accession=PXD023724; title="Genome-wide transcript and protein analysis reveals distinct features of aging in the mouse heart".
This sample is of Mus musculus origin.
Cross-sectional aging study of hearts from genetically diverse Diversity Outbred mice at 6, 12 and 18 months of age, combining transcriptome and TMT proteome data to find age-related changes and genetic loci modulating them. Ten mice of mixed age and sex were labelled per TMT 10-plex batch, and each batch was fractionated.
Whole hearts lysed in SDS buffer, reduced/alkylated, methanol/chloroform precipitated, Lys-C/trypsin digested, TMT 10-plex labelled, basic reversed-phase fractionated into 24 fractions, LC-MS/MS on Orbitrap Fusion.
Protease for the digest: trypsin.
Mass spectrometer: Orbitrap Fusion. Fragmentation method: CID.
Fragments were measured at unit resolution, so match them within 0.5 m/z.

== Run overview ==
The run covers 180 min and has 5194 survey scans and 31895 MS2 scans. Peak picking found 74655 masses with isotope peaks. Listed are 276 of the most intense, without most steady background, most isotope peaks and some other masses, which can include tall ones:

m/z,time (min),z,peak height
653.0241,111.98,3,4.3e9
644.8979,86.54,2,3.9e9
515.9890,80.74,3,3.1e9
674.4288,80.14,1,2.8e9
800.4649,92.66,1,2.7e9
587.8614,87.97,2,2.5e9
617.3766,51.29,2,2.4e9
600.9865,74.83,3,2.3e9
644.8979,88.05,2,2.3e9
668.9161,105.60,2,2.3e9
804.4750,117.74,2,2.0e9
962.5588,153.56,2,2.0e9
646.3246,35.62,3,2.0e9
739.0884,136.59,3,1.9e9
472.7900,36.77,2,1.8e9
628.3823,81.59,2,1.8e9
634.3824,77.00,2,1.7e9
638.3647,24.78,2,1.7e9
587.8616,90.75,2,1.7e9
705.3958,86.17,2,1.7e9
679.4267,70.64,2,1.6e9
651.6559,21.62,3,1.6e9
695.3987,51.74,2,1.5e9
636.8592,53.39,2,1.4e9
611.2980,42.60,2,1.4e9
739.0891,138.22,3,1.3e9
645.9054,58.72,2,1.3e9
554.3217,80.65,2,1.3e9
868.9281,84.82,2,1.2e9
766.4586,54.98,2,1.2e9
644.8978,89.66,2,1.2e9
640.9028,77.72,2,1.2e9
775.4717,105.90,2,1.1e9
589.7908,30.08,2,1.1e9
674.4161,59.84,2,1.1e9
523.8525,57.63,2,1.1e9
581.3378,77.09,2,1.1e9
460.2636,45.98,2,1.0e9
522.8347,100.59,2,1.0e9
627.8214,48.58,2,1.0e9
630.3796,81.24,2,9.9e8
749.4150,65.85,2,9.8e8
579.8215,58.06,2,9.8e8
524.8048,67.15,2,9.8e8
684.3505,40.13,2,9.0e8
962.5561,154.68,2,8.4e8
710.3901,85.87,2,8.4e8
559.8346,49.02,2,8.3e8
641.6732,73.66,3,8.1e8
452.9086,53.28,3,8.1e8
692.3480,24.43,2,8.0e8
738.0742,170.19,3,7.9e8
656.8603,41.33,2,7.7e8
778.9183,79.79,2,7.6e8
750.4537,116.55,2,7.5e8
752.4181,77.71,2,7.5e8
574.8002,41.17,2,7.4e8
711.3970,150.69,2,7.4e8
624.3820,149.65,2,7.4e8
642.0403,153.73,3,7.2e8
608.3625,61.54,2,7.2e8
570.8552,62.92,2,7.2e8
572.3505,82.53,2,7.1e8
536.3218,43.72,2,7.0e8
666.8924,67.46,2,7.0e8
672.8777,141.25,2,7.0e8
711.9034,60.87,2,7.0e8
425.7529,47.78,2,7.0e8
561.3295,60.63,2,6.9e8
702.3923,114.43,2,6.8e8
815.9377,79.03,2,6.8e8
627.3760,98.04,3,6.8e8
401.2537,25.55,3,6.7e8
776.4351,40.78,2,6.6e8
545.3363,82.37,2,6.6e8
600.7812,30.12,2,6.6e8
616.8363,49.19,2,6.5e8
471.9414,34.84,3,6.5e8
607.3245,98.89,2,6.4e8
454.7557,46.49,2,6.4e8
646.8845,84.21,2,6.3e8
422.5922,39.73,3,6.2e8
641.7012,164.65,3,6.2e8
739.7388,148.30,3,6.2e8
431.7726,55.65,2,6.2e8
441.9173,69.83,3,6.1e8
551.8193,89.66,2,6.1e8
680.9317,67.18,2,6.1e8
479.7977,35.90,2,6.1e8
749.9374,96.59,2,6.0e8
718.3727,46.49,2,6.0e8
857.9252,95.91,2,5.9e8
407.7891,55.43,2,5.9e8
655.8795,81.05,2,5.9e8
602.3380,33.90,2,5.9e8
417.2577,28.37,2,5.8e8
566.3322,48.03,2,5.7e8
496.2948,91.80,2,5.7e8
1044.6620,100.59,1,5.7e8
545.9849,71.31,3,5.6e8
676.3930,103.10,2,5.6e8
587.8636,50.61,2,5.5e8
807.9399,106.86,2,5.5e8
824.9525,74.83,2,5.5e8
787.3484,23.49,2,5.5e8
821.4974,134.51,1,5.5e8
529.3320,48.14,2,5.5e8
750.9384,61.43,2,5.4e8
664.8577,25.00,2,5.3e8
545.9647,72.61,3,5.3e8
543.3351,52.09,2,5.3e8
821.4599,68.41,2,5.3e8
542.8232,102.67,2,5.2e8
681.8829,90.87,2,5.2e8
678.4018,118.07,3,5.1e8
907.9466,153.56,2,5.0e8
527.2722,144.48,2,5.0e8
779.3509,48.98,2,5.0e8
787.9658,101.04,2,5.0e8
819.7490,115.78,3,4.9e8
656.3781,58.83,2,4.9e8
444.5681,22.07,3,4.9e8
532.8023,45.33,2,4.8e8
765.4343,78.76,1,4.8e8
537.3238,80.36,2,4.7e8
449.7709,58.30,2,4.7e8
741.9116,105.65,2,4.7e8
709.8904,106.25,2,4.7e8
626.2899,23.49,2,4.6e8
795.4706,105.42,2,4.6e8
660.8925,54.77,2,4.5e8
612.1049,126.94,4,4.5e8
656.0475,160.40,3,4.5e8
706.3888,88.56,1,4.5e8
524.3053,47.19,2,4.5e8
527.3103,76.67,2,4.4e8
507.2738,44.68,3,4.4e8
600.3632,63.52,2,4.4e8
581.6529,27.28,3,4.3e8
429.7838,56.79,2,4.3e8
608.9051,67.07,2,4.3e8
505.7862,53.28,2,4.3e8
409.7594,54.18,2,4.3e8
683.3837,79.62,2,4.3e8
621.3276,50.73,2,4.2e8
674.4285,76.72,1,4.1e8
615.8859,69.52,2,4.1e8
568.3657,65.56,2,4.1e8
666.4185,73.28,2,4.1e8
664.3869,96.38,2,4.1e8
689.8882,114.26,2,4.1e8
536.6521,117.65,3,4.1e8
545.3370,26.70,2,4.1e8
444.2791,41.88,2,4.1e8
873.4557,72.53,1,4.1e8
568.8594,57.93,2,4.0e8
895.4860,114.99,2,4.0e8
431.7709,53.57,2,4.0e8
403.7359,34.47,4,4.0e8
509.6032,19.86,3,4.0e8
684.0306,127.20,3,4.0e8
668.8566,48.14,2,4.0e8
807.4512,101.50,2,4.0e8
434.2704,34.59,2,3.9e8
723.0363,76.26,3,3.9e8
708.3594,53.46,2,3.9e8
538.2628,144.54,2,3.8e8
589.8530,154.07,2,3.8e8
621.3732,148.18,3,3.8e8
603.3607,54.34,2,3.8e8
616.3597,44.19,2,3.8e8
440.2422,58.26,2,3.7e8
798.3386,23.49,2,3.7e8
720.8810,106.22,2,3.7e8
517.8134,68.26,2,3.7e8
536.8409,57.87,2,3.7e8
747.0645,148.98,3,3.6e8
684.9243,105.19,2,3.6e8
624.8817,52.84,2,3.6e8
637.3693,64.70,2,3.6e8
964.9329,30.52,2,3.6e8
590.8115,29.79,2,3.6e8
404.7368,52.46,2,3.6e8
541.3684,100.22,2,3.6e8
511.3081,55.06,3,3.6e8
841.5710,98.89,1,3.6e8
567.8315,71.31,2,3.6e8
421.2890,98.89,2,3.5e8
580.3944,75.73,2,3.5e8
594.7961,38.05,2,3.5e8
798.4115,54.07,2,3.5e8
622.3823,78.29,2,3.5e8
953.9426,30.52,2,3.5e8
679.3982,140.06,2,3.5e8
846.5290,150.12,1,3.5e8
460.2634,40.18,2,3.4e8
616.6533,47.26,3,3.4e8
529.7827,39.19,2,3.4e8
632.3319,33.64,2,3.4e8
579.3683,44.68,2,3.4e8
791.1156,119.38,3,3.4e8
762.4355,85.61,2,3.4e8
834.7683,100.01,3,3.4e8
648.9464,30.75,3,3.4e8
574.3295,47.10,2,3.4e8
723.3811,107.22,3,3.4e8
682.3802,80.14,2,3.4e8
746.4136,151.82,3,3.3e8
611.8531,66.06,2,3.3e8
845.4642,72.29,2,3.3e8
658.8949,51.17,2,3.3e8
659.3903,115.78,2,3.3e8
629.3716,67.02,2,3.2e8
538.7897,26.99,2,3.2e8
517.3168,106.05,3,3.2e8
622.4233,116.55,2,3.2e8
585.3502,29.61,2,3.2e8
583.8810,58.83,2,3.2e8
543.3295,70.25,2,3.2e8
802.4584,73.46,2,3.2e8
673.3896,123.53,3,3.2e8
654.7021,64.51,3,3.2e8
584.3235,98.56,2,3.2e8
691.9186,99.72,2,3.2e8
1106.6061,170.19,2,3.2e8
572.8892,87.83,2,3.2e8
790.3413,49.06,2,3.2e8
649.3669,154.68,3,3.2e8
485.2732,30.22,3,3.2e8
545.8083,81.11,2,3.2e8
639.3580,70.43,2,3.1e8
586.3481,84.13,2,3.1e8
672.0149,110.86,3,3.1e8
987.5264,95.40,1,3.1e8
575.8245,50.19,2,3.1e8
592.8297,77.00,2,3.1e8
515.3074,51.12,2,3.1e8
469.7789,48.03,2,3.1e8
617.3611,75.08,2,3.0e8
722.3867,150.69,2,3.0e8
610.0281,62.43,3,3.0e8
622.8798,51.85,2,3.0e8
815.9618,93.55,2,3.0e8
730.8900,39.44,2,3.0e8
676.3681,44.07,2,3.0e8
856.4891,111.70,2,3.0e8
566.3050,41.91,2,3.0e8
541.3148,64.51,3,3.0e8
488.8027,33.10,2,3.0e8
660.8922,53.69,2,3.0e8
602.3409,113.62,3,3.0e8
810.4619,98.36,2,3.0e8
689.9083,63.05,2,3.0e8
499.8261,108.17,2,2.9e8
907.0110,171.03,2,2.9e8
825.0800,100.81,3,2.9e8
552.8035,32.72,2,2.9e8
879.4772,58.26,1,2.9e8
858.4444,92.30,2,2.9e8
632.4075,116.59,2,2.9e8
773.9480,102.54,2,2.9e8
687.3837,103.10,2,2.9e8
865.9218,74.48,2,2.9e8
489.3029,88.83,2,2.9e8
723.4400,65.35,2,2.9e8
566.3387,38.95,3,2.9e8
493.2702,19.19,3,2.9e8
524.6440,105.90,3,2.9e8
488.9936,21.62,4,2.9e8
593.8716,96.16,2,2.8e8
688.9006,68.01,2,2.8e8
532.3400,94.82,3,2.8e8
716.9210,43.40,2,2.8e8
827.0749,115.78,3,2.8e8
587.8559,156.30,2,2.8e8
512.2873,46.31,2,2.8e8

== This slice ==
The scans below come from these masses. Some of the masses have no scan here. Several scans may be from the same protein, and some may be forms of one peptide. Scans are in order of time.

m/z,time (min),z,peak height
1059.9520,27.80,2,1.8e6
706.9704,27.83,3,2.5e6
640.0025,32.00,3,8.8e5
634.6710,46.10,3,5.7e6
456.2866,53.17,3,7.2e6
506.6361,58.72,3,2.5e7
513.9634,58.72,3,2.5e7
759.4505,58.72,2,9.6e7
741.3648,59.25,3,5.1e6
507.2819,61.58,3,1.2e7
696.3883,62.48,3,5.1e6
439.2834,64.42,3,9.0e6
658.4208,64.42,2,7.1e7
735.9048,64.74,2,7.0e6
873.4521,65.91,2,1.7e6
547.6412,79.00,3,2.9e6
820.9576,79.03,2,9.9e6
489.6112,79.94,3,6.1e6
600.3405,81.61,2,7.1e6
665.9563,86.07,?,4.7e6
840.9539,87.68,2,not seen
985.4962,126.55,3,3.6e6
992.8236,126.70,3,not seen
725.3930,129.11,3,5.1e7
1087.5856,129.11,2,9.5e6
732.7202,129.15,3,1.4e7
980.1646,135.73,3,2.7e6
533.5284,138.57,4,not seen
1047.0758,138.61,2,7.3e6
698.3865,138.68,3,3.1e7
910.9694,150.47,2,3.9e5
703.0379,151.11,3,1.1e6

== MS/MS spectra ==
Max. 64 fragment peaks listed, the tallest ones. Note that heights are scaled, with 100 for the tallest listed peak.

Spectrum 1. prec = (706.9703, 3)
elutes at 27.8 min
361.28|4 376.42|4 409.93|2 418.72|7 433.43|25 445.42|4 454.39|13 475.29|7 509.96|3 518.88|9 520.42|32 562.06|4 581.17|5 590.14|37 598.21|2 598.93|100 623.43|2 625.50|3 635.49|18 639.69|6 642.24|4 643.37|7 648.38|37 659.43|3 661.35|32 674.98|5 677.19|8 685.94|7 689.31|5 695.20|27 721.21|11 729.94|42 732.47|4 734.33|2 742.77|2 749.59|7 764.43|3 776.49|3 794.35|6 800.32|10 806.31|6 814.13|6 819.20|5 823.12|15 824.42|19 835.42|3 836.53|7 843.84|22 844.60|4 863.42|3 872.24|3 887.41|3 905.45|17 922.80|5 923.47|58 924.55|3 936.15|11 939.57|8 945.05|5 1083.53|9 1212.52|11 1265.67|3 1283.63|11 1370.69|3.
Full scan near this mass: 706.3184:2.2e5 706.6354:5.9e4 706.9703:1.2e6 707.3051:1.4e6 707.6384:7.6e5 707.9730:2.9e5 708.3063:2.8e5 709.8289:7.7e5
Sequence: TEDEGEYVC[+57.0215]EASNDSGK[+229.1629], 99%
Fragment ions: y9++ = 598.93, b8 = 923.47, y11++ = 729.94, y10++ = 648.38, b6 = 661.35, y3 = 520.42, y2 = 433.43, b15++ = 843.84, b7 = 824.42, y4 = 635.49, b8-H2O = 905.45, y13++ = 823.12, y7++ = 454.39, y11-H2O++ = 721.21, b11 = 1283.63, y15-H2O++ = 936.15, b10 = 1212.52, b14++ = 800.32, y8++ = 518.88, b9 = 1083.53, b12++ = 685.94, y6 = 836.53, b4 = 475.29, b6-H2O = 643.37, y5 = 749.59, b7-H2O = 806.31, y15++ = 945.05, y5-NH3 = 732.47, y1 = 376.42, y14++ = 887.41, b8 iso1 = 924.55, b12 = 1370.69, b16-H2O++ = 863.42

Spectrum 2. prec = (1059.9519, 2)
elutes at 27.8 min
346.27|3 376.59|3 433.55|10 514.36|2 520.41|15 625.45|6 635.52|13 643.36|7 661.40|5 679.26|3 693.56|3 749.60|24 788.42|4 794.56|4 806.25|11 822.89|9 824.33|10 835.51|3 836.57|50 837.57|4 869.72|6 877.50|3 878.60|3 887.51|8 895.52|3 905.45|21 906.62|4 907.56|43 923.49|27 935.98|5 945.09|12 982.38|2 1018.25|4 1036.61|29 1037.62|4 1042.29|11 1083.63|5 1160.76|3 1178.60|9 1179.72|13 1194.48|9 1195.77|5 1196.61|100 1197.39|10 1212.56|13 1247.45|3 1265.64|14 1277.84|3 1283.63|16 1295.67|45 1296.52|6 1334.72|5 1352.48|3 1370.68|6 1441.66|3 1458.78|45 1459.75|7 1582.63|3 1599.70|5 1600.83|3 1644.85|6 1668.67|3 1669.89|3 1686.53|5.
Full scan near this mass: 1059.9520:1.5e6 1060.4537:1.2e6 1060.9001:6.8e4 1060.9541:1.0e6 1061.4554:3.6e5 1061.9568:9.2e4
Same neutral mass as scan 1, at another charge and at about the same time. The peaks in common include scan 1's y2, y3, y4, y5, y6, y13++, y14++ and y15++.
Sequence: TEDEGEYVC[+57.0215]EASNDSGK[+229.1629], 99%
Fragment ions: y9 = 1196.61, y6 = 836.57, y11 = 1458.78, y10 = 1295.67, y7 = 907.56, y8 = 1036.61, b8 = 923.49, y5 = 749.60, b8-H2O = 905.45, b11 = 1283.63, y3 = 520.41, b11-H2O = 1265.64, b10 = 1212.56, y4 = 635.52, y9-NH3 = 1179.72, y15++ = 945.09, b7-H2O = 806.25, y2 = 433.55, b7 = 824.33, y9-H2O = 1178.60, y13++ = 822.89, b10-H2O = 1194.48, y14++ = 887.51, y11 iso1 = 1459.75, b6-H2O = 643.36, y10 iso1 = 1296.52, b12 = 1370.68, y13 = 1644.85, b6 = 661.40, b14 = 1599.70, y15-H2O++ = 935.98, b9 = 1083.63, y8 iso1 = 1037.62, y6 iso1 = 837.57, b8-H2O iso1 = 906.62, y12++ = 794.56, a8 = 895.52, b3 = 346.27, b14-NH3 = 1582.63, b15-H2O = 1668.67, y11-NH3 = 1441.66, y10-H2O = 1277.84, b14 iso1 = 1600.83, b5-H2O = 514.36

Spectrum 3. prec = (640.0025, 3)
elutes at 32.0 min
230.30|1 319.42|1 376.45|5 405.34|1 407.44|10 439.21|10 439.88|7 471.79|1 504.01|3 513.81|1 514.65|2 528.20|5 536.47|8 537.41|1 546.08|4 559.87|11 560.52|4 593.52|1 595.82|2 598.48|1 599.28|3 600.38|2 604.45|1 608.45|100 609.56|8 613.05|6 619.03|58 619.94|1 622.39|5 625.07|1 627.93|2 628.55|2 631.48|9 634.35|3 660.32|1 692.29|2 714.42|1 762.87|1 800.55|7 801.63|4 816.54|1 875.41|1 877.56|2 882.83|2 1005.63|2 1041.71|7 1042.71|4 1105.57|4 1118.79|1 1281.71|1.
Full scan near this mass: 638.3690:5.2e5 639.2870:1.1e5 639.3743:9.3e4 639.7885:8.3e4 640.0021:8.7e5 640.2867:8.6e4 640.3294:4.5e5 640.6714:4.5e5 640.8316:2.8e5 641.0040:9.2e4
Sequence: [+229.1629]-RASM[+15.9949]ADAGLYTC[+57.0215]K[+229.1629], 98%
Fragment ions: b9++ = 559.87, b6++ = 439.21, y2 = 536.47, y7 = 1041.71, y4 = 800.55, y1 = 376.45, y4 iso1 = 801.63, y7 iso1 = 1042.71, p-H2O+++ = 634.35, b6 = 877.56, b8 = 1005.63, y2 iso1 = 537.41

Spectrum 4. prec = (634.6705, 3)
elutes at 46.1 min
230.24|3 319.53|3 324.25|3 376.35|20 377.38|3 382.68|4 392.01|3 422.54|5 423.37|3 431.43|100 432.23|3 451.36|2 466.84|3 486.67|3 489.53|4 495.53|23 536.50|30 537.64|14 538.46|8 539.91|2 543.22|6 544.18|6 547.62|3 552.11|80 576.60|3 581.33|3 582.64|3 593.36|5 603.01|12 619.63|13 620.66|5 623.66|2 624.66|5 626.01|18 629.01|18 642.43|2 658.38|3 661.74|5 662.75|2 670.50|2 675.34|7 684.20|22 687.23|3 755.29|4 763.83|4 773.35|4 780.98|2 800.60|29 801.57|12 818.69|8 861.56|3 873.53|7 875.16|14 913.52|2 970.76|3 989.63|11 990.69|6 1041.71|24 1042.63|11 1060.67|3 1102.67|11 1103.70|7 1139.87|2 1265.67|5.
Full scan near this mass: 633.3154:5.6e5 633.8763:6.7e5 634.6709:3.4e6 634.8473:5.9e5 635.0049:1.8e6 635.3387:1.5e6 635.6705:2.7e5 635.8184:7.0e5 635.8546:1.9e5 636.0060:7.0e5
Compared with scan 3, the neutral mass is about 16.00 Da lighter. Recurring here: scan 3's y1, y2, y4 and y7. Moved by the same mass, divided by the ion's charge: scan 3's b6 to 861.56, b6++ to 431.43, b8 to 989.63, b9++ to 552.11.
Sequence: [+229.1629]-RASMADAGLYTC[+57.0215]K[+229.1629], 99%
Fragment ions: b6++ = 431.43, b9++ = 552.11, y2 = 536.50, y4 = 800.60, y7 = 1041.71, b8++ = 495.53, b11++ = 684.20, y1 = 376.35, p-H2O+++ = 629.01, y2 iso1 = 537.64, y4 iso1 = 801.57, b9 = 1102.67, b8 = 989.63, y7 iso1 = 1042.63, b9 iso1 = 1103.70, b8 iso1 = 990.69, b10 = 1265.67, b6 = 861.56, b7++ = 466.84, y1 iso1 = 377.38, y6 = 970.76, y5 = 913.52

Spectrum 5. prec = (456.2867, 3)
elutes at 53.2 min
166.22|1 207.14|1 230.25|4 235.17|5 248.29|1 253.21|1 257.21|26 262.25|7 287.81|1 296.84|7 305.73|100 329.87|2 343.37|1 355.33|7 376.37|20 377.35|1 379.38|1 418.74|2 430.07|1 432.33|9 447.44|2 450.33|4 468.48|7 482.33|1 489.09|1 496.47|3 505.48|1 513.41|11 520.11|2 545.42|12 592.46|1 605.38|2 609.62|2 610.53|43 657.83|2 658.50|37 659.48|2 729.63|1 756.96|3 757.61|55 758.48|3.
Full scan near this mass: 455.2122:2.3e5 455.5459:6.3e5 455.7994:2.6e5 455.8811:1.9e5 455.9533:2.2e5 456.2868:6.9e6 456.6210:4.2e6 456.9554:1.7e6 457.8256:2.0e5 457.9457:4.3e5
Sequence: [+229.1629]-SDIIVPHK[+229.1629], 99%
Fragment ions: y3++ = 305.73, b5 = 757.61, y3 = 610.53, b4 = 658.50, y2++ = 257.21, y1 = 376.37, b3 = 545.42, y2 = 513.41, b2 = 432.33, y4++ = 355.33, y6++ = 468.48, p-H2O+++ = 450.33, b5 iso1 = 758.48, b4 iso1 = 659.48, b4++ = 329.87, y1 iso1 = 377.35

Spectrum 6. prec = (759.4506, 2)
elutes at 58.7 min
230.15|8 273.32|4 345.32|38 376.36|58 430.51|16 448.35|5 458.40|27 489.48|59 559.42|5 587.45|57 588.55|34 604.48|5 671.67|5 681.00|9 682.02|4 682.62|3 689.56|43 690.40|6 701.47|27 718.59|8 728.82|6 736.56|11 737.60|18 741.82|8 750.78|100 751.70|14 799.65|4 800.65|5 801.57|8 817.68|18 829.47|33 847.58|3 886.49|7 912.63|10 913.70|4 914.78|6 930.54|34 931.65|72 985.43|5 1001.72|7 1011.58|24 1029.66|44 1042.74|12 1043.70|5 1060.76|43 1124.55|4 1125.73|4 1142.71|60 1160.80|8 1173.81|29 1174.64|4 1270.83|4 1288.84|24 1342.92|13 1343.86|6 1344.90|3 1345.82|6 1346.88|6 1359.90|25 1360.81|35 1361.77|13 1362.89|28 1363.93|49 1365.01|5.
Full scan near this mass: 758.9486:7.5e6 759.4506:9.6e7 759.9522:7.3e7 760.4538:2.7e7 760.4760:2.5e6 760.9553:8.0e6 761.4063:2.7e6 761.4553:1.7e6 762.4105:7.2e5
Sequence: [+229.1629]-DIENQTVLK[+229.1629], 99%
Fragment ions: p-H2O++ = 750.78, y6 = 931.65, b8 = 1142.71, y2 = 489.48, y1 = 376.36, b3 = 587.45, b7 = 1029.66, y4 = 689.56, y7 = 1060.76, b1 = 345.32, b6 = 930.54, y3 = 588.55, b5 = 829.47, y8 = 1173.81, b4 = 701.47, b2 = 458.40, b7-H2O = 1011.58, y5 = 817.68, a2 = 430.51, y7-H2O = 1042.74, b6-H2O = 912.63, a5 = 801.57, a7 = 1001.72, y6-NH3 = 914.78, y4 iso1 = 690.40, a3 = 559.42, y4-H2O = 671.67, y5-NH3 = 800.65, y5-H2O = 799.65, y8 iso1 = 1174.64

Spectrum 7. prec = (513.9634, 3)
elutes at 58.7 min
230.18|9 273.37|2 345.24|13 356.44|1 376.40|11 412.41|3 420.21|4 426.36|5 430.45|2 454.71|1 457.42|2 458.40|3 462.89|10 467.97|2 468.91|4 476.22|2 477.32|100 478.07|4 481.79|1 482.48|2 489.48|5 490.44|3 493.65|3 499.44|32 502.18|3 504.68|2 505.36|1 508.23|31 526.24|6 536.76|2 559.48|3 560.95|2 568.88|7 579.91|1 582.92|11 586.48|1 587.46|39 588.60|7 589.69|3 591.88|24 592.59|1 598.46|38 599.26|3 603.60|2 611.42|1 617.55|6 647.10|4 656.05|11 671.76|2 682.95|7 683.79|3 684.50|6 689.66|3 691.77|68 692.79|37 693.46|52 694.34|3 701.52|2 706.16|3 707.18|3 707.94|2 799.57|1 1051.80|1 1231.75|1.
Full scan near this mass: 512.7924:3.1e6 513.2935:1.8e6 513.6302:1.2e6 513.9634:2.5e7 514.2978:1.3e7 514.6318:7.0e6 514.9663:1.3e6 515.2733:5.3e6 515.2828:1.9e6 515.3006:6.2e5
Sequence: unknown

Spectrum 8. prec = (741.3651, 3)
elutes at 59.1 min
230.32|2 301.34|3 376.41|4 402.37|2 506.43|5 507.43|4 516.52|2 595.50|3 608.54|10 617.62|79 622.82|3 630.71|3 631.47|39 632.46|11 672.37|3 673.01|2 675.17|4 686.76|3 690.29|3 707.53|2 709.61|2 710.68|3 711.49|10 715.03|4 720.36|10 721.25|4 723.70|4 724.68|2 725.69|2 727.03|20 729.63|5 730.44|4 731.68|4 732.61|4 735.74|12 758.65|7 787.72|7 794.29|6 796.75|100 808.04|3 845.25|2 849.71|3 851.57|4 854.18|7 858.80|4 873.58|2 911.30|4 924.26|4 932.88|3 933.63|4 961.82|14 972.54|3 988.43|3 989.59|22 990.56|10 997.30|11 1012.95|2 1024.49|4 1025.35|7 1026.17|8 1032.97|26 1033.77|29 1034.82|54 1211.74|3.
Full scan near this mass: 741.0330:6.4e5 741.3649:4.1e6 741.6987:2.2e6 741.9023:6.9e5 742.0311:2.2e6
Sequence: no peptide assigned

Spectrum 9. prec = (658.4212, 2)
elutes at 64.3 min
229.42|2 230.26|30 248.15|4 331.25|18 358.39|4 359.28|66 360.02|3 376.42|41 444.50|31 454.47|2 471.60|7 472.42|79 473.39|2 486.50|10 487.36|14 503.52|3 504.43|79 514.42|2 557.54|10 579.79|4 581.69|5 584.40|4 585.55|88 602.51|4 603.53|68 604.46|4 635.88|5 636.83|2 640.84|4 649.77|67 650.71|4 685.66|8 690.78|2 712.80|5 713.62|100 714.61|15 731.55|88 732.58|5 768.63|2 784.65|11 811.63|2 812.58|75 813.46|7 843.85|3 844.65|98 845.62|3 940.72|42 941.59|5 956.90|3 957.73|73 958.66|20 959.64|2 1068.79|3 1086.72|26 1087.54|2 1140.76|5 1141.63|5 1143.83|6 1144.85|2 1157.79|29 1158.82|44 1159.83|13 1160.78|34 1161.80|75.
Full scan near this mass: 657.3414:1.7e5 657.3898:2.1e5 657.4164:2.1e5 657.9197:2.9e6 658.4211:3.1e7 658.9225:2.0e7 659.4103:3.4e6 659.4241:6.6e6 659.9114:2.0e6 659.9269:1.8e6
Sequence: [+229.1629]-EIIQVQK[+229.1629], 99%
Fragment ions: b4 = 713.62, y5 = 844.65, b3 = 585.55, y4 = 731.55, y2 = 504.43, b2 = 472.42, b5 = 812.58, y6 = 957.73, y3 = 603.53, p-H2O++ = 649.77, b1 = 359.28, b6 = 940.72, y1 = 376.42, a2 = 444.50, y6 iso1 = 958.66, a1 = 331.25, b4 iso1 = 714.61, y2-NH3 = 487.36, a5 = 784.65, y2-H2O = 486.50, a3 = 557.54, b5 iso1 = 813.46, b6 iso1 = 941.59, y4 iso1 = 732.58, y1-H2O = 358.39, y3 iso1 = 604.46, y5 iso1 = 845.62, b2-H2O = 454.47, b2 iso1 = 473.39

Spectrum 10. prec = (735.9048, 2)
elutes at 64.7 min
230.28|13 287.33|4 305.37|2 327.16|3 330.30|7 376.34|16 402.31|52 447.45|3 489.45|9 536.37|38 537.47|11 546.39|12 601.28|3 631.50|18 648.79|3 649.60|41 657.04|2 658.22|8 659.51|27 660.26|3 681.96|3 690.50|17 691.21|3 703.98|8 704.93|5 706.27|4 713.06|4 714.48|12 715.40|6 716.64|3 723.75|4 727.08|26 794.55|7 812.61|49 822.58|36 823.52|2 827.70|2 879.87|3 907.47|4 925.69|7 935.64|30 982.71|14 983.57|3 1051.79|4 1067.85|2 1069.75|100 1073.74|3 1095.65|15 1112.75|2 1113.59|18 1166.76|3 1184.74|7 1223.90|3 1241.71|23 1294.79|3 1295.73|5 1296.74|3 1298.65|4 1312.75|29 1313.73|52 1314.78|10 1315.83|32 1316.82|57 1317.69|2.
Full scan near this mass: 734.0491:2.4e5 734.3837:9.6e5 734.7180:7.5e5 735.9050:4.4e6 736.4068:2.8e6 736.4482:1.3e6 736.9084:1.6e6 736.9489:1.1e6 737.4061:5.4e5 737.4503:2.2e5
Sequence: [+229.1629]-GDSGLYLC[+57.0215]K[+229.1629], 99%
Fragment ions: y7 = 1069.75, b2 = 402.31, y4 = 812.61, y3 = 649.60, y2 = 536.37, b6 = 822.58, b7 = 935.64, b5 = 659.51, p-H2O++ = 727.08, y3-H2O or a5 = 631.50, y1 = 376.34, b8 = 1095.65, y6 = 982.71, b4 = 546.39, y2 iso1 = 537.47, b3 = 489.45, y8 = 1184.74, y5 = 925.69, y7-H2O = 1051.79, b1 = 287.33, y6 iso1 = 983.57, y8-H2O = 1166.76, b6 iso1 = 823.52

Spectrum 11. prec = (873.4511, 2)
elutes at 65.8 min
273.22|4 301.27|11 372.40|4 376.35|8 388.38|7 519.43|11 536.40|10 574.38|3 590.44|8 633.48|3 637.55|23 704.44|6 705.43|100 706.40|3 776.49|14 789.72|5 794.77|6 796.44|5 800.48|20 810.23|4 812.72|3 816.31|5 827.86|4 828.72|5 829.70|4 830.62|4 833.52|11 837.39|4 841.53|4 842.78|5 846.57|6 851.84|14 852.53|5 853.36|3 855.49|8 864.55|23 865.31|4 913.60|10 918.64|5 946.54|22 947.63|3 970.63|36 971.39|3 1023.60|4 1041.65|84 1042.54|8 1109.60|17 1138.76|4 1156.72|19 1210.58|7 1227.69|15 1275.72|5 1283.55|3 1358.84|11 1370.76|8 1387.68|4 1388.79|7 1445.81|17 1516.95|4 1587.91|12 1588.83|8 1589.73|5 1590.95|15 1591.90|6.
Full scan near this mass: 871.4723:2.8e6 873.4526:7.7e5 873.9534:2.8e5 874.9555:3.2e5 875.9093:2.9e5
Against scan 4, this peptide measures about 156.10 Da lighter. The peaks in common include that scan's y1, y2, y4, y5, y6 and y7. Shifted by that mass: scan 4's b6 to 705.43 (b5 here), b8 to 833.52 (b7 here), b9 to 946.54 (b8 here), b10 to 1109.60 (b9 here).
Sequence: [+229.1629]-ASMADAGLYTC[+57.0215]K[+229.1629], 99%
Fragment ions: b5 = 705.43, y7 = 1041.65, y6 = 970.63, p-H2O++ = 864.55, y3 = 637.55, b8 = 946.54, y4 = 800.48, y8 = 1156.72, y11 = 1445.81, b9 = 1109.60, y9 = 1227.69, b6 = 776.49, b7 = 833.52, y10 = 1358.84, b1 = 301.27, b3 = 519.43, y2 = 536.40, y5 = 913.60, b4 = 590.44, y7 iso1 = 1042.54, y1 = 376.35, b11 = 1370.76, b2 = 388.38, a8 = 918.64, y8-H2O = 1138.76, y7-H2O = 1023.60, a1 = 273.22, b8 iso1 = 947.63, b5 iso1 = 706.40

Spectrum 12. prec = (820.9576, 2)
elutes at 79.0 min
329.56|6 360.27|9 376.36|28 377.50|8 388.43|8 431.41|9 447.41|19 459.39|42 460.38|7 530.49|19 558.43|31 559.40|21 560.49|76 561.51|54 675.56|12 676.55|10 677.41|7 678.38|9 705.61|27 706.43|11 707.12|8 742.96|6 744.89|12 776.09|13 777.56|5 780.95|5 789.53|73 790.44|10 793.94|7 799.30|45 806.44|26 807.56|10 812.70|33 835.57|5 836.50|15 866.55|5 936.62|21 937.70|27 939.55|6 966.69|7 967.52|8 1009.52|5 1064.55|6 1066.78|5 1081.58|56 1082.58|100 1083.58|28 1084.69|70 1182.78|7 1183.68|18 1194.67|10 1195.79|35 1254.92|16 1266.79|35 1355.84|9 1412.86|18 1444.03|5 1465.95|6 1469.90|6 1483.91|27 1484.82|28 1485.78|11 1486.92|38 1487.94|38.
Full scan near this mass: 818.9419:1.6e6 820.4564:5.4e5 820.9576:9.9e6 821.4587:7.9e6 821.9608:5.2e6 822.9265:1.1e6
Sequence: [+229.1629]-GTAVFTC[+57.0215]DIAK[+229.1629], 99%
Fragment ions: y3 = 560.49, b8 = 1081.58, b3 = 459.39, b4 = 558.43, y1 = 376.36, b5 = 705.61, b6 = 806.44, y6 = 936.62, y2 = 447.41, a4 = 530.49, y4 = 675.56, b5 iso1 = 706.43, b9 = 1194.67, b6 iso1 = 807.56, a2 = 360.27, a3 = 431.41, b2 = 388.43, y1 iso1 = 377.50, b3 iso1 = 460.38, y8 = 1182.78, b7 = 966.69, b8-NH3 = 1064.55, y5 = 835.57

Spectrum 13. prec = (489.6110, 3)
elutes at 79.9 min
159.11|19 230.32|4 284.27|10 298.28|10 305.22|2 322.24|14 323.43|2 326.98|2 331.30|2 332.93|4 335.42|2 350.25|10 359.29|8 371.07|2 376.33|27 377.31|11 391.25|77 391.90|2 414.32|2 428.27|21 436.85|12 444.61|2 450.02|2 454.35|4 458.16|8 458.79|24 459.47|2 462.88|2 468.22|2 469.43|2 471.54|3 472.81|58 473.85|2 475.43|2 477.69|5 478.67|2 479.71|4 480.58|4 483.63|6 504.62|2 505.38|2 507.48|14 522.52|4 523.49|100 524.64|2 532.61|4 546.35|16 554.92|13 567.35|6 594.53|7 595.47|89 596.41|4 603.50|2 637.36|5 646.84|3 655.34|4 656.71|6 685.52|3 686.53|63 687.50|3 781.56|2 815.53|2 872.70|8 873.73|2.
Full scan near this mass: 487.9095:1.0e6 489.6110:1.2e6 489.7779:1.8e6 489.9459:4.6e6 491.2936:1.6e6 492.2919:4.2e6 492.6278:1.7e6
Sequence: [+229.1629]-EVHWYFK[+229.1629], 99%
Fragment ions: y2 = 523.49, b3 = 595.47, b4++ = 391.25, y3 = 686.53, b5++ = 472.81, y1 = 376.33, imm W = 159.11, b6++ = 546.35, y6++ = 554.92, y4++ = 436.85, b3++ = 298.28, y4 = 872.70, b1 = 359.29, b3 iso1 = 596.41, y3 iso1 = 687.50, b4 = 781.56, y4 iso1 = 873.73, y2 iso1 = 524.64

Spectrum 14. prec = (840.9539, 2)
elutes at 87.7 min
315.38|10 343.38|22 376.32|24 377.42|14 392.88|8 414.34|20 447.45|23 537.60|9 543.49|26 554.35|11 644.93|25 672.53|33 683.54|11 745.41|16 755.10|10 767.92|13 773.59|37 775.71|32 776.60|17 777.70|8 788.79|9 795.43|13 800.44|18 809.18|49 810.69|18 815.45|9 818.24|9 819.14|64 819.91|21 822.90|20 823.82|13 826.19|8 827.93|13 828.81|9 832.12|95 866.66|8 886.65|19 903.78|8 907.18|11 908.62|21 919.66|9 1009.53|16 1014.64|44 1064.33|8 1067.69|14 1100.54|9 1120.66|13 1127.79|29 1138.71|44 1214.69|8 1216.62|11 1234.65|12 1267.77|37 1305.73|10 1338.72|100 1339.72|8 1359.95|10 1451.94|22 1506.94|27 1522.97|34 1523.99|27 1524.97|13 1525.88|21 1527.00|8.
Sequence: [+229.1629]-IAEETLQLSYER, 99%
Fragment ions: y11 = 1338.72, p-H2O++ = 832.12, y9 = 1138.71, b7 = 1014.64, y10 = 1267.77, b5 = 773.59, b4 = 672.53, b8 = 1127.79, b11 = 1506.94, b3 = 543.49, b1 = 343.38, y7 = 908.62, b2 = 414.34, b6 = 886.65, y8 = 1009.53, y6 = 795.43, y9-H2O = 1120.66, y4 = 554.35, a1 = 315.38, b10-H2O = 1359.95, y11 iso1 = 1339.72, b9 = 1214.69

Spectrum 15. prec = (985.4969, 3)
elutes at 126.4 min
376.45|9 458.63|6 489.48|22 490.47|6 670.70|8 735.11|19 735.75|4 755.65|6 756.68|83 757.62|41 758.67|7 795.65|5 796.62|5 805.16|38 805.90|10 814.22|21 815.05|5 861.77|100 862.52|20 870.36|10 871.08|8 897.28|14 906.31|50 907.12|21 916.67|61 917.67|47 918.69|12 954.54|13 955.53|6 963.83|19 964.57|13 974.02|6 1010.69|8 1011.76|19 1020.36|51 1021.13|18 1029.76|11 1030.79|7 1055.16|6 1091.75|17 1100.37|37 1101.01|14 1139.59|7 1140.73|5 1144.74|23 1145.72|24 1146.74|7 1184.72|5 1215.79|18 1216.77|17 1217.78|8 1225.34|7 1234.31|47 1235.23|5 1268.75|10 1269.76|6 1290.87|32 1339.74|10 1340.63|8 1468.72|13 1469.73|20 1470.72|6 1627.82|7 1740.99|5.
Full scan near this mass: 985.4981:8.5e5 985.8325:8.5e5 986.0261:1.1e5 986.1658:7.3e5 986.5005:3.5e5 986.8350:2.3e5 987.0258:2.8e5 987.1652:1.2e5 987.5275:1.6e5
Sequence: [+229.1629]-TSTEM[+15.9949]SQEEAEGTLADLC[+57.0215]PAVLK[+229.1629], 99%
Fragment ions: b14-H2O++ = 861.77, y5 = 756.68, y6 = 916.67, b17++ = 1020.36, b15++ = 906.31, y5 iso1 = 757.62, b13-H2O++ = 805.16, b18++ = 1100.37, y8 = 1144.74, y2 = 489.48, b13++ = 814.22, b11++ or y12-H2O++ = 735.11, y7-H2O = 1011.76, b16++ = 963.83, y9 = 1215.79, y9 iso1 = 1216.77, b15-H2O++ = 897.28, b11 = 1468.72, b16-H2O++ = 954.54, y7 = 1029.76, b14++ = 870.36, b9 = 1268.75, b10 = 1339.74, y1 = 376.45, b7 = 1010.69, b10 iso1 = 1340.63, y7 iso1 = 1030.79, b8 = 1139.59, y2 iso1 = 490.47, b5 = 795.65, b8 iso1 = 1140.73

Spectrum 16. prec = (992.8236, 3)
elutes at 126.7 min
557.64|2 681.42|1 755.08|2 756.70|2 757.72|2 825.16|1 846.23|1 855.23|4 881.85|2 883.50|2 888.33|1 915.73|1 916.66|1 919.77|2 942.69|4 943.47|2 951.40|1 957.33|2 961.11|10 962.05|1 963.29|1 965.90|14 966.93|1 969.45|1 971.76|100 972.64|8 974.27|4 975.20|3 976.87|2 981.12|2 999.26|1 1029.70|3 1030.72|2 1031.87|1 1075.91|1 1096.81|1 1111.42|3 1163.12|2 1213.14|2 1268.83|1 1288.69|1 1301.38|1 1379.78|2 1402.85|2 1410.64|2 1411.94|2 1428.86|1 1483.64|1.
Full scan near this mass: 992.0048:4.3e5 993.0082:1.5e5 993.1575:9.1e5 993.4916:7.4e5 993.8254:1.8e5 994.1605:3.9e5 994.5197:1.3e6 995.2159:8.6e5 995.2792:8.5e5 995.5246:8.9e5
Sequence: [+229.1629]-TSTEM[+15.9949]SQEEAEGTLADLC[+57.0215]PAVLK[+229.1629], carrying a sodium ion in place of a proton (+21.982 Da) at an undetermined site, 40%; else other, 60%
Fragment ions: b16-H2O++ or b16-NH3++ = 965.90, b16++ = 974.27, y14++ = 855.23, y7 = 1029.70, y15++ = 919.77, b14++ = 881.85, y7 iso1 = 1030.72

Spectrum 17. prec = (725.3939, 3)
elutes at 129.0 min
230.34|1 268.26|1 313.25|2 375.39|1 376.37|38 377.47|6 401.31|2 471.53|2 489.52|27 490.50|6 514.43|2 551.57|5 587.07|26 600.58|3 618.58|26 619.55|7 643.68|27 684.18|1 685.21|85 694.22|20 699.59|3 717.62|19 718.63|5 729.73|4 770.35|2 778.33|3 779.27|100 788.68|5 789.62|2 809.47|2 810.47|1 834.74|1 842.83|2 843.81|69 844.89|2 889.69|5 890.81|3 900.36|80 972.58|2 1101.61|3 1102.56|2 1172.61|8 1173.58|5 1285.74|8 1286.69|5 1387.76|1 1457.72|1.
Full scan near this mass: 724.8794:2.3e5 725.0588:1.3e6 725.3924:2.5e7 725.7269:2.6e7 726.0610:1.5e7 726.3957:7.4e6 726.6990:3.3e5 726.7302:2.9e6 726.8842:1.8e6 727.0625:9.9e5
Sequence: [+229.1629]-TEEGYYEAITAVELK[+229.1629], 99%
Fragment ions: b12++ = 779.27, b10-H2O++ = 685.21, b14++ = 900.36, b13++ = 843.81, y1 = 376.37, b9++ = 643.68, y2 = 489.52, y3 = 618.58, b8++ = 587.07, b10++ = 694.22, y4 = 717.62, b9 = 1285.74, b8 = 1172.61, y3 iso1 = 619.55, y2 iso1 = 490.50, y1 iso1 = 377.47, y5 = 788.68, y6 = 889.69, b7++ = 551.57, b9 iso1 = 1286.69, y4 iso1 = 718.63, b8 iso1 = 1173.58, b11++ = 729.73, b7 = 1101.61, y3-H2O = 600.58, y4-H2O = 699.59, y6 iso1 = 890.81, b5 = 809.47, b6 = 972.58, y2-H2O = 471.53, b7 iso1 = 1102.56, y5 iso1 = 789.62, b5 iso1 = 810.47

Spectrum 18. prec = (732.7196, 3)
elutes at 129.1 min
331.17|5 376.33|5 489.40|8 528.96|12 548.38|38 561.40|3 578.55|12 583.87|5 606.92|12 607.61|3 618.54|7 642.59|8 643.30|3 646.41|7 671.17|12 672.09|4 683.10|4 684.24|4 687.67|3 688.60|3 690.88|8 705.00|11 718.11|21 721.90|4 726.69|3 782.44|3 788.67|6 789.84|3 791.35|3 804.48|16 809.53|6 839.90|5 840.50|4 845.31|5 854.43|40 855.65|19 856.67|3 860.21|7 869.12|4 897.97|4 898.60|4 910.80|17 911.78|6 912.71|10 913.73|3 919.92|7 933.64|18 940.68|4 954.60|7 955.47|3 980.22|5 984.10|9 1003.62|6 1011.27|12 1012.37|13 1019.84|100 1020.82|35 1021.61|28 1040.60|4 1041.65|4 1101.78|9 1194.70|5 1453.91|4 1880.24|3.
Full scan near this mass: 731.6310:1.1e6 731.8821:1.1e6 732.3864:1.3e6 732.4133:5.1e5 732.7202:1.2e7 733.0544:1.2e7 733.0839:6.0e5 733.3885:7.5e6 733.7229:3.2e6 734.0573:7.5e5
Sequence: none found

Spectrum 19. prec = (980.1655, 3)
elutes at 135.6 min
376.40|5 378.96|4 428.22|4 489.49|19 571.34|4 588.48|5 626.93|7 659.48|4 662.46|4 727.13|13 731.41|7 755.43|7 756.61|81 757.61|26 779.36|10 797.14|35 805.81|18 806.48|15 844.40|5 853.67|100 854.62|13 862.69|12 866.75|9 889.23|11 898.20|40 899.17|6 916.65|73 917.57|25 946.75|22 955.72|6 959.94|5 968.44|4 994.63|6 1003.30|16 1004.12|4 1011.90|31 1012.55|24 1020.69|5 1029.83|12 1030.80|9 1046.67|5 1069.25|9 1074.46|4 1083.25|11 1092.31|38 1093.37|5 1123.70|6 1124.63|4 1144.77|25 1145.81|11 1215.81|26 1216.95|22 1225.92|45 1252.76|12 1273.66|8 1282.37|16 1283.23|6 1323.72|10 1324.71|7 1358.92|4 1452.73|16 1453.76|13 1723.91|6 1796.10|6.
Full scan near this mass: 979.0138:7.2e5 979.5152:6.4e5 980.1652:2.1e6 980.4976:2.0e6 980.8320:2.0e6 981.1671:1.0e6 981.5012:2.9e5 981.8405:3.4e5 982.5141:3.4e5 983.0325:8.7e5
Against scan 15, this peptide measures about 15.99 Da lighter. Shared peaks include that scan's y1, y2, y5, y6, y7, y8 and y9. Moved by the same mass: that scan's b5 to 779.36, b7 to 994.63, b8 to 1123.70, b10 to 1323.72, b11 to 1452.73.
Sequence: [+229.1629]-TSTEMSQEEAEGTLADLC[+57.0215]PAVLK[+229.1629], 99%
Fragment ions: b14-H2O++ = 853.67, y5 = 756.61, y6 = 916.65, b21++ = 1225.92, b15++ = 898.20, b18++ = 1092.31, b13-H2O++ = 797.14, b17++ = 1011.90, y5 iso1 = 757.61, y9 = 1215.81, y6 iso1 = 917.57, y8 = 1144.77, b16-H2O++ = 946.75, y9 iso1 = 1216.95, y2 = 489.49, b13++ = 805.81, b11 = 1452.73, b22++ = 1282.37, b17-H2O++ = 1003.30, b11++ = 727.13, b11 iso1 = 1453.76, y7 = 1029.83, b14++ = 862.69, y8 iso1 = 1145.81, b18-H2O++ = 1083.25, b15-H2O++ = 889.23, b5 = 779.36, b10 = 1323.72, y7 iso1 = 1030.80, b10 iso1 = 1324.71, b12++ = 755.43, b9++ = 626.93, b16++ = 955.72, b7 = 994.63, b14 = 1723.91, b8 = 1123.70, y14++ = 844.40, y1 = 376.40, y3 = 588.48, b8 iso1 = 1124.63, y5++ = 378.96, b10++ = 662.46, y4 = 659.48

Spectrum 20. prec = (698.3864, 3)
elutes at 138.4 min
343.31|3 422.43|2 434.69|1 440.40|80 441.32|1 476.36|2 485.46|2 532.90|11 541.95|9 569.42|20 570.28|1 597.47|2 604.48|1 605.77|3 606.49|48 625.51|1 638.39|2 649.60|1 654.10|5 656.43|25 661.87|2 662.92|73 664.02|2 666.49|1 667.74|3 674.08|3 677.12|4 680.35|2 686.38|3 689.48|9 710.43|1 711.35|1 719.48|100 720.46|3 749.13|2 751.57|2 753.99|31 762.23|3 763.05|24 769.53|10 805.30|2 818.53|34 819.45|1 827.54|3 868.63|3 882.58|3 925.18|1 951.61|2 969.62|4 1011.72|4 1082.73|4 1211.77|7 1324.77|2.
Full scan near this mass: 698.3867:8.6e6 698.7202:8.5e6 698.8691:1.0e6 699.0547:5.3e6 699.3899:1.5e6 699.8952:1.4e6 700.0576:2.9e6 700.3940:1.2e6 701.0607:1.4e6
Sequence: [+229.1629]-LPNANETLELLSEPPAR, 99%
Fragment ions: b11++ = 719.48, y4 or b2 = 440.40, b10++ = 662.92, b9++ = 606.49, b13-H2O++ or y15-H2O++ = 818.53, b12-H2O++ = 753.99, y6 = 656.43, b12++ = 763.05, y5 = 569.42, b8-H2O++ = 532.90, y7 = 769.53, b8++ = 541.95, b9 = 1211.77, b10-H2O++ = 654.10, y9 = 1011.72, b8 = 1082.73, b7 = 969.62, y8 = 882.58, b6 = 868.63, b10 = 1324.77, y6-H2O = 638.39, y7-H2O = 751.57, y5 iso1 = 570.28, b4 = 625.51

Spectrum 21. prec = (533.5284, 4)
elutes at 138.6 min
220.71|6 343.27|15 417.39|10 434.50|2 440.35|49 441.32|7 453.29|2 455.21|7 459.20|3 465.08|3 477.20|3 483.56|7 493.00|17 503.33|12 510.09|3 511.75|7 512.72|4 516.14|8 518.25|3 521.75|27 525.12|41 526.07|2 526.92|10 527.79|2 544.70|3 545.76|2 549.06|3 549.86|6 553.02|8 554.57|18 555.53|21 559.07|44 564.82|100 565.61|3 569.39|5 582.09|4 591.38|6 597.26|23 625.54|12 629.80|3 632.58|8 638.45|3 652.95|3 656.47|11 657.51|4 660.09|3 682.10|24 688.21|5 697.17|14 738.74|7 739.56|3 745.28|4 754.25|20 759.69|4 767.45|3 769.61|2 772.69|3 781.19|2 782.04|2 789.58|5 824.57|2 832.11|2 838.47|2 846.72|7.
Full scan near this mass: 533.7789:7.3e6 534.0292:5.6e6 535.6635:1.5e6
Compared with scan 20, this peptide measures about 37.95 Da heavier. Shared peaks include that scan's y5, y6 and y7. Shifted by that mass, divided by the ion's charge: that scan's b10++ to 682.10.
Sequence: [+229.1629]-LPNANETLELLSEPPAR with a calcium ion in place of two protons (+37.947 Da); the site is not settled, 90%
Fragment ions: y4 or b2 = 440.35, y9++ = 525.12, b10++ = 682.10, y13++ = 754.25, b3 = 554.57, y3 or b1 = 343.27, y12++ = 697.17, b4 or b9++ = 625.54, y6 = 656.47, y11++ = 632.58, y5 = 569.39, y14++ = 789.58, y6 iso1 = 657.51, y6-H2O = 638.45, y7 = 769.61

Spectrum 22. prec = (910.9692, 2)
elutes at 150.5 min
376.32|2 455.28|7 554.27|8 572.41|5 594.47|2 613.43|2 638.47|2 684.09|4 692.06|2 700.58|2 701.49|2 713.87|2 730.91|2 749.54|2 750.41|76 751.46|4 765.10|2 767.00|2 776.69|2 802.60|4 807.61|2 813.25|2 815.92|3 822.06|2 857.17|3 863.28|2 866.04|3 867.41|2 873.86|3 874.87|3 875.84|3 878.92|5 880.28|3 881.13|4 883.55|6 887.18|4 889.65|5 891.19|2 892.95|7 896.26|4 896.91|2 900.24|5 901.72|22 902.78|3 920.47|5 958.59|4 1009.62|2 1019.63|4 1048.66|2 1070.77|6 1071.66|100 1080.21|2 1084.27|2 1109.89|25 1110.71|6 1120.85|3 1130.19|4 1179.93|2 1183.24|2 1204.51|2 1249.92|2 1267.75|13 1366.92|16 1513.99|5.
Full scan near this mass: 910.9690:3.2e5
Sequence: [+229.1629]-DVQETVGLPVVFEC[+57.0215], 99%
Fragment ions: b8 = 1071.66, y6 = 750.41, b11 = 1366.92, b10 = 1267.75, y4 = 554.27, y3 = 455.28, b6-H2O = 883.55, b12 = 1513.99, b3 = 572.41, y8 = 920.47, b7 = 958.59, y9 = 1019.63, b5 = 802.60, y6 iso1 = 751.46

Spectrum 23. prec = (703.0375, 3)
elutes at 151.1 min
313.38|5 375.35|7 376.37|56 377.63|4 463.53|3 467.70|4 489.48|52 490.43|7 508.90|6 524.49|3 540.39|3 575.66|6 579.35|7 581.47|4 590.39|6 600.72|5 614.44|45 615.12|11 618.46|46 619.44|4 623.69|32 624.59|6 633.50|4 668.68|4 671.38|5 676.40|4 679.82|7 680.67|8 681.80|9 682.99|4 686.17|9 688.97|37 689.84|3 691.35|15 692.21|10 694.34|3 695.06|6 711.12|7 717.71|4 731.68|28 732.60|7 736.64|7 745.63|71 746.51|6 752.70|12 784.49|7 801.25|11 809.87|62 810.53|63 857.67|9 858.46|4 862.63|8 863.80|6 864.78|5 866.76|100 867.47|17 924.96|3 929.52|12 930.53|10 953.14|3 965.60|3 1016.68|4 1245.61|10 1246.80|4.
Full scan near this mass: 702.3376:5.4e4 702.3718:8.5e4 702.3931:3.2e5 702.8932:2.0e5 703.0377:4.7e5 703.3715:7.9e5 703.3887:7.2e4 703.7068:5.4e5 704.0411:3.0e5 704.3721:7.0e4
Sequence: [+229.1629]-C[+57.0215]SFSFASGTAMLELK[+229.1629], 99%
Fragment ions: b14++ = 866.76, b12++ = 745.63, b13++ = 809.87, y1 = 376.37, y2 = 489.48, y3 = 618.46, b10-H2O++ = 614.44, b11++ = 688.97, b10++ = 623.69, y4 = 731.68, b6 = 929.52, b10 = 1245.61, b14-H2O++ = 857.67, y5 = 862.63, y4 iso1 = 732.60, y2 iso1 = 490.43, y3 iso1 = 619.44, b10 iso1 = 1246.80

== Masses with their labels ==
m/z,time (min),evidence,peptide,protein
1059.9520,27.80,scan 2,TEDEGEYVC[+57.0215]EASNDSGK[+229.1629],Ttn
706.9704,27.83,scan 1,TEDEGEYVC[+57.0215]EASNDSGK[+229.1629],Ttn
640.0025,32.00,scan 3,[+229.1629]-RASM[+15.9949]ADAGLYTC[+57.0215]K[+229.1629],Ttn
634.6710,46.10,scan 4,[+229.1629]-RASMADAGLYTC[+57.0215]K[+229.1629],Ttn
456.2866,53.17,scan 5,[+229.1629]-SDIIVPHK[+229.1629],Ttn
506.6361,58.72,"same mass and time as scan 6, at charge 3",[+229.1629]-DIENQTVLK[+229.1629],Ttn
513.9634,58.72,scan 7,unknown,-
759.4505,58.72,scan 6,[+229.1629]-DIENQTVLK[+229.1629],Ttn
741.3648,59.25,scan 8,unknown,-
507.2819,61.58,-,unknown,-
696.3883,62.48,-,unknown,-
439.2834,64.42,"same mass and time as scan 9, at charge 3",[+229.1629]-EIIQVQK[+229.1629],Ttn
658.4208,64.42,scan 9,[+229.1629]-EIIQVQK[+229.1629],Ttn
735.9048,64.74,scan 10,[+229.1629]-GDSGLYLC[+57.0215]K[+229.1629],Ttn
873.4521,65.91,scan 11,[+229.1629]-ASMADAGLYTC[+57.0215]K[+229.1629],Ttn
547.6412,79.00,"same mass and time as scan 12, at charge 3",[+229.1629]-GTAVFTC[+57.0215]DIAK[+229.1629],Ttn
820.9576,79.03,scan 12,[+229.1629]-GTAVFTC[+57.0215]DIAK[+229.1629],Ttn
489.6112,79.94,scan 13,[+229.1629]-EVHWYFK[+229.1629],Ttn
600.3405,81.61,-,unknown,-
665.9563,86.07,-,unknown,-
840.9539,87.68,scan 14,[+229.1629]-IAEETLQLSYER,Ttn
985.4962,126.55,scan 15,[+229.1629]-TSTEM[+15.9949]SQEEAEGTLADLC[+57.0215]PAVLK[+229.1629],Ttn
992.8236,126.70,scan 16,[+229.1629]-TSTEM[+15.9949]SQEEAEGTLADLC[+57.0215]PAVLK[+229.1629] + a sodium ion in place of a proton (+21.982 Da) (site open) (only a guess),"Ttn, if the peptide is right"
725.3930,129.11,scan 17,[+229.1629]-TEEGYYEAITAVELK[+229.1629],Ttn
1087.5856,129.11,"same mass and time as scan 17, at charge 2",[+229.1629]-TEEGYYEAITAVELK[+229.1629],Ttn
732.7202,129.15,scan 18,unknown,-
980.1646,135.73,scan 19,[+229.1629]-TSTEMSQEEAEGTLADLC[+57.0215]PAVLK[+229.1629],Ttn
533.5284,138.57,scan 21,"[+229.1629]-LPNANETLELLSEPPAR and a calcium ion in place of two protons (+37.947 Da), position not fixed by the fragments",Ttn
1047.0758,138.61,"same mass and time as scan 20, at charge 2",[+229.1629]-LPNANETLELLSEPPAR,Ttn
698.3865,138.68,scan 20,[+229.1629]-LPNANETLELLSEPPAR,Ttn
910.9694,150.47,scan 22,[+229.1629]-DVQETVGLPVVFEC[+57.0215],Ttn
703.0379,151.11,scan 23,[+229.1629]-C[+57.0215]SFSFASGTAMLELK[+229.1629],Ttn

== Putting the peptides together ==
- Scans 1, 2, 3, 4, 5, 6, 9, 10, 11, 12, 13, 14, 15, 17, 19, 20, 21, 22 and 23: 15 peptides of Titin (Ttn, A2ASS6). These scans cover residues 1599-1606, 2011-2025, 3480-3496, 3691-3699, 3772-3783, 4233-4255, 4279-4285, 4313-4329, 8953-8966, 9199-9211, 9280-9294, 9549-9557, 10035-10041 and 13110-13120 of its 35213 residues. Scan 16 may belong here too.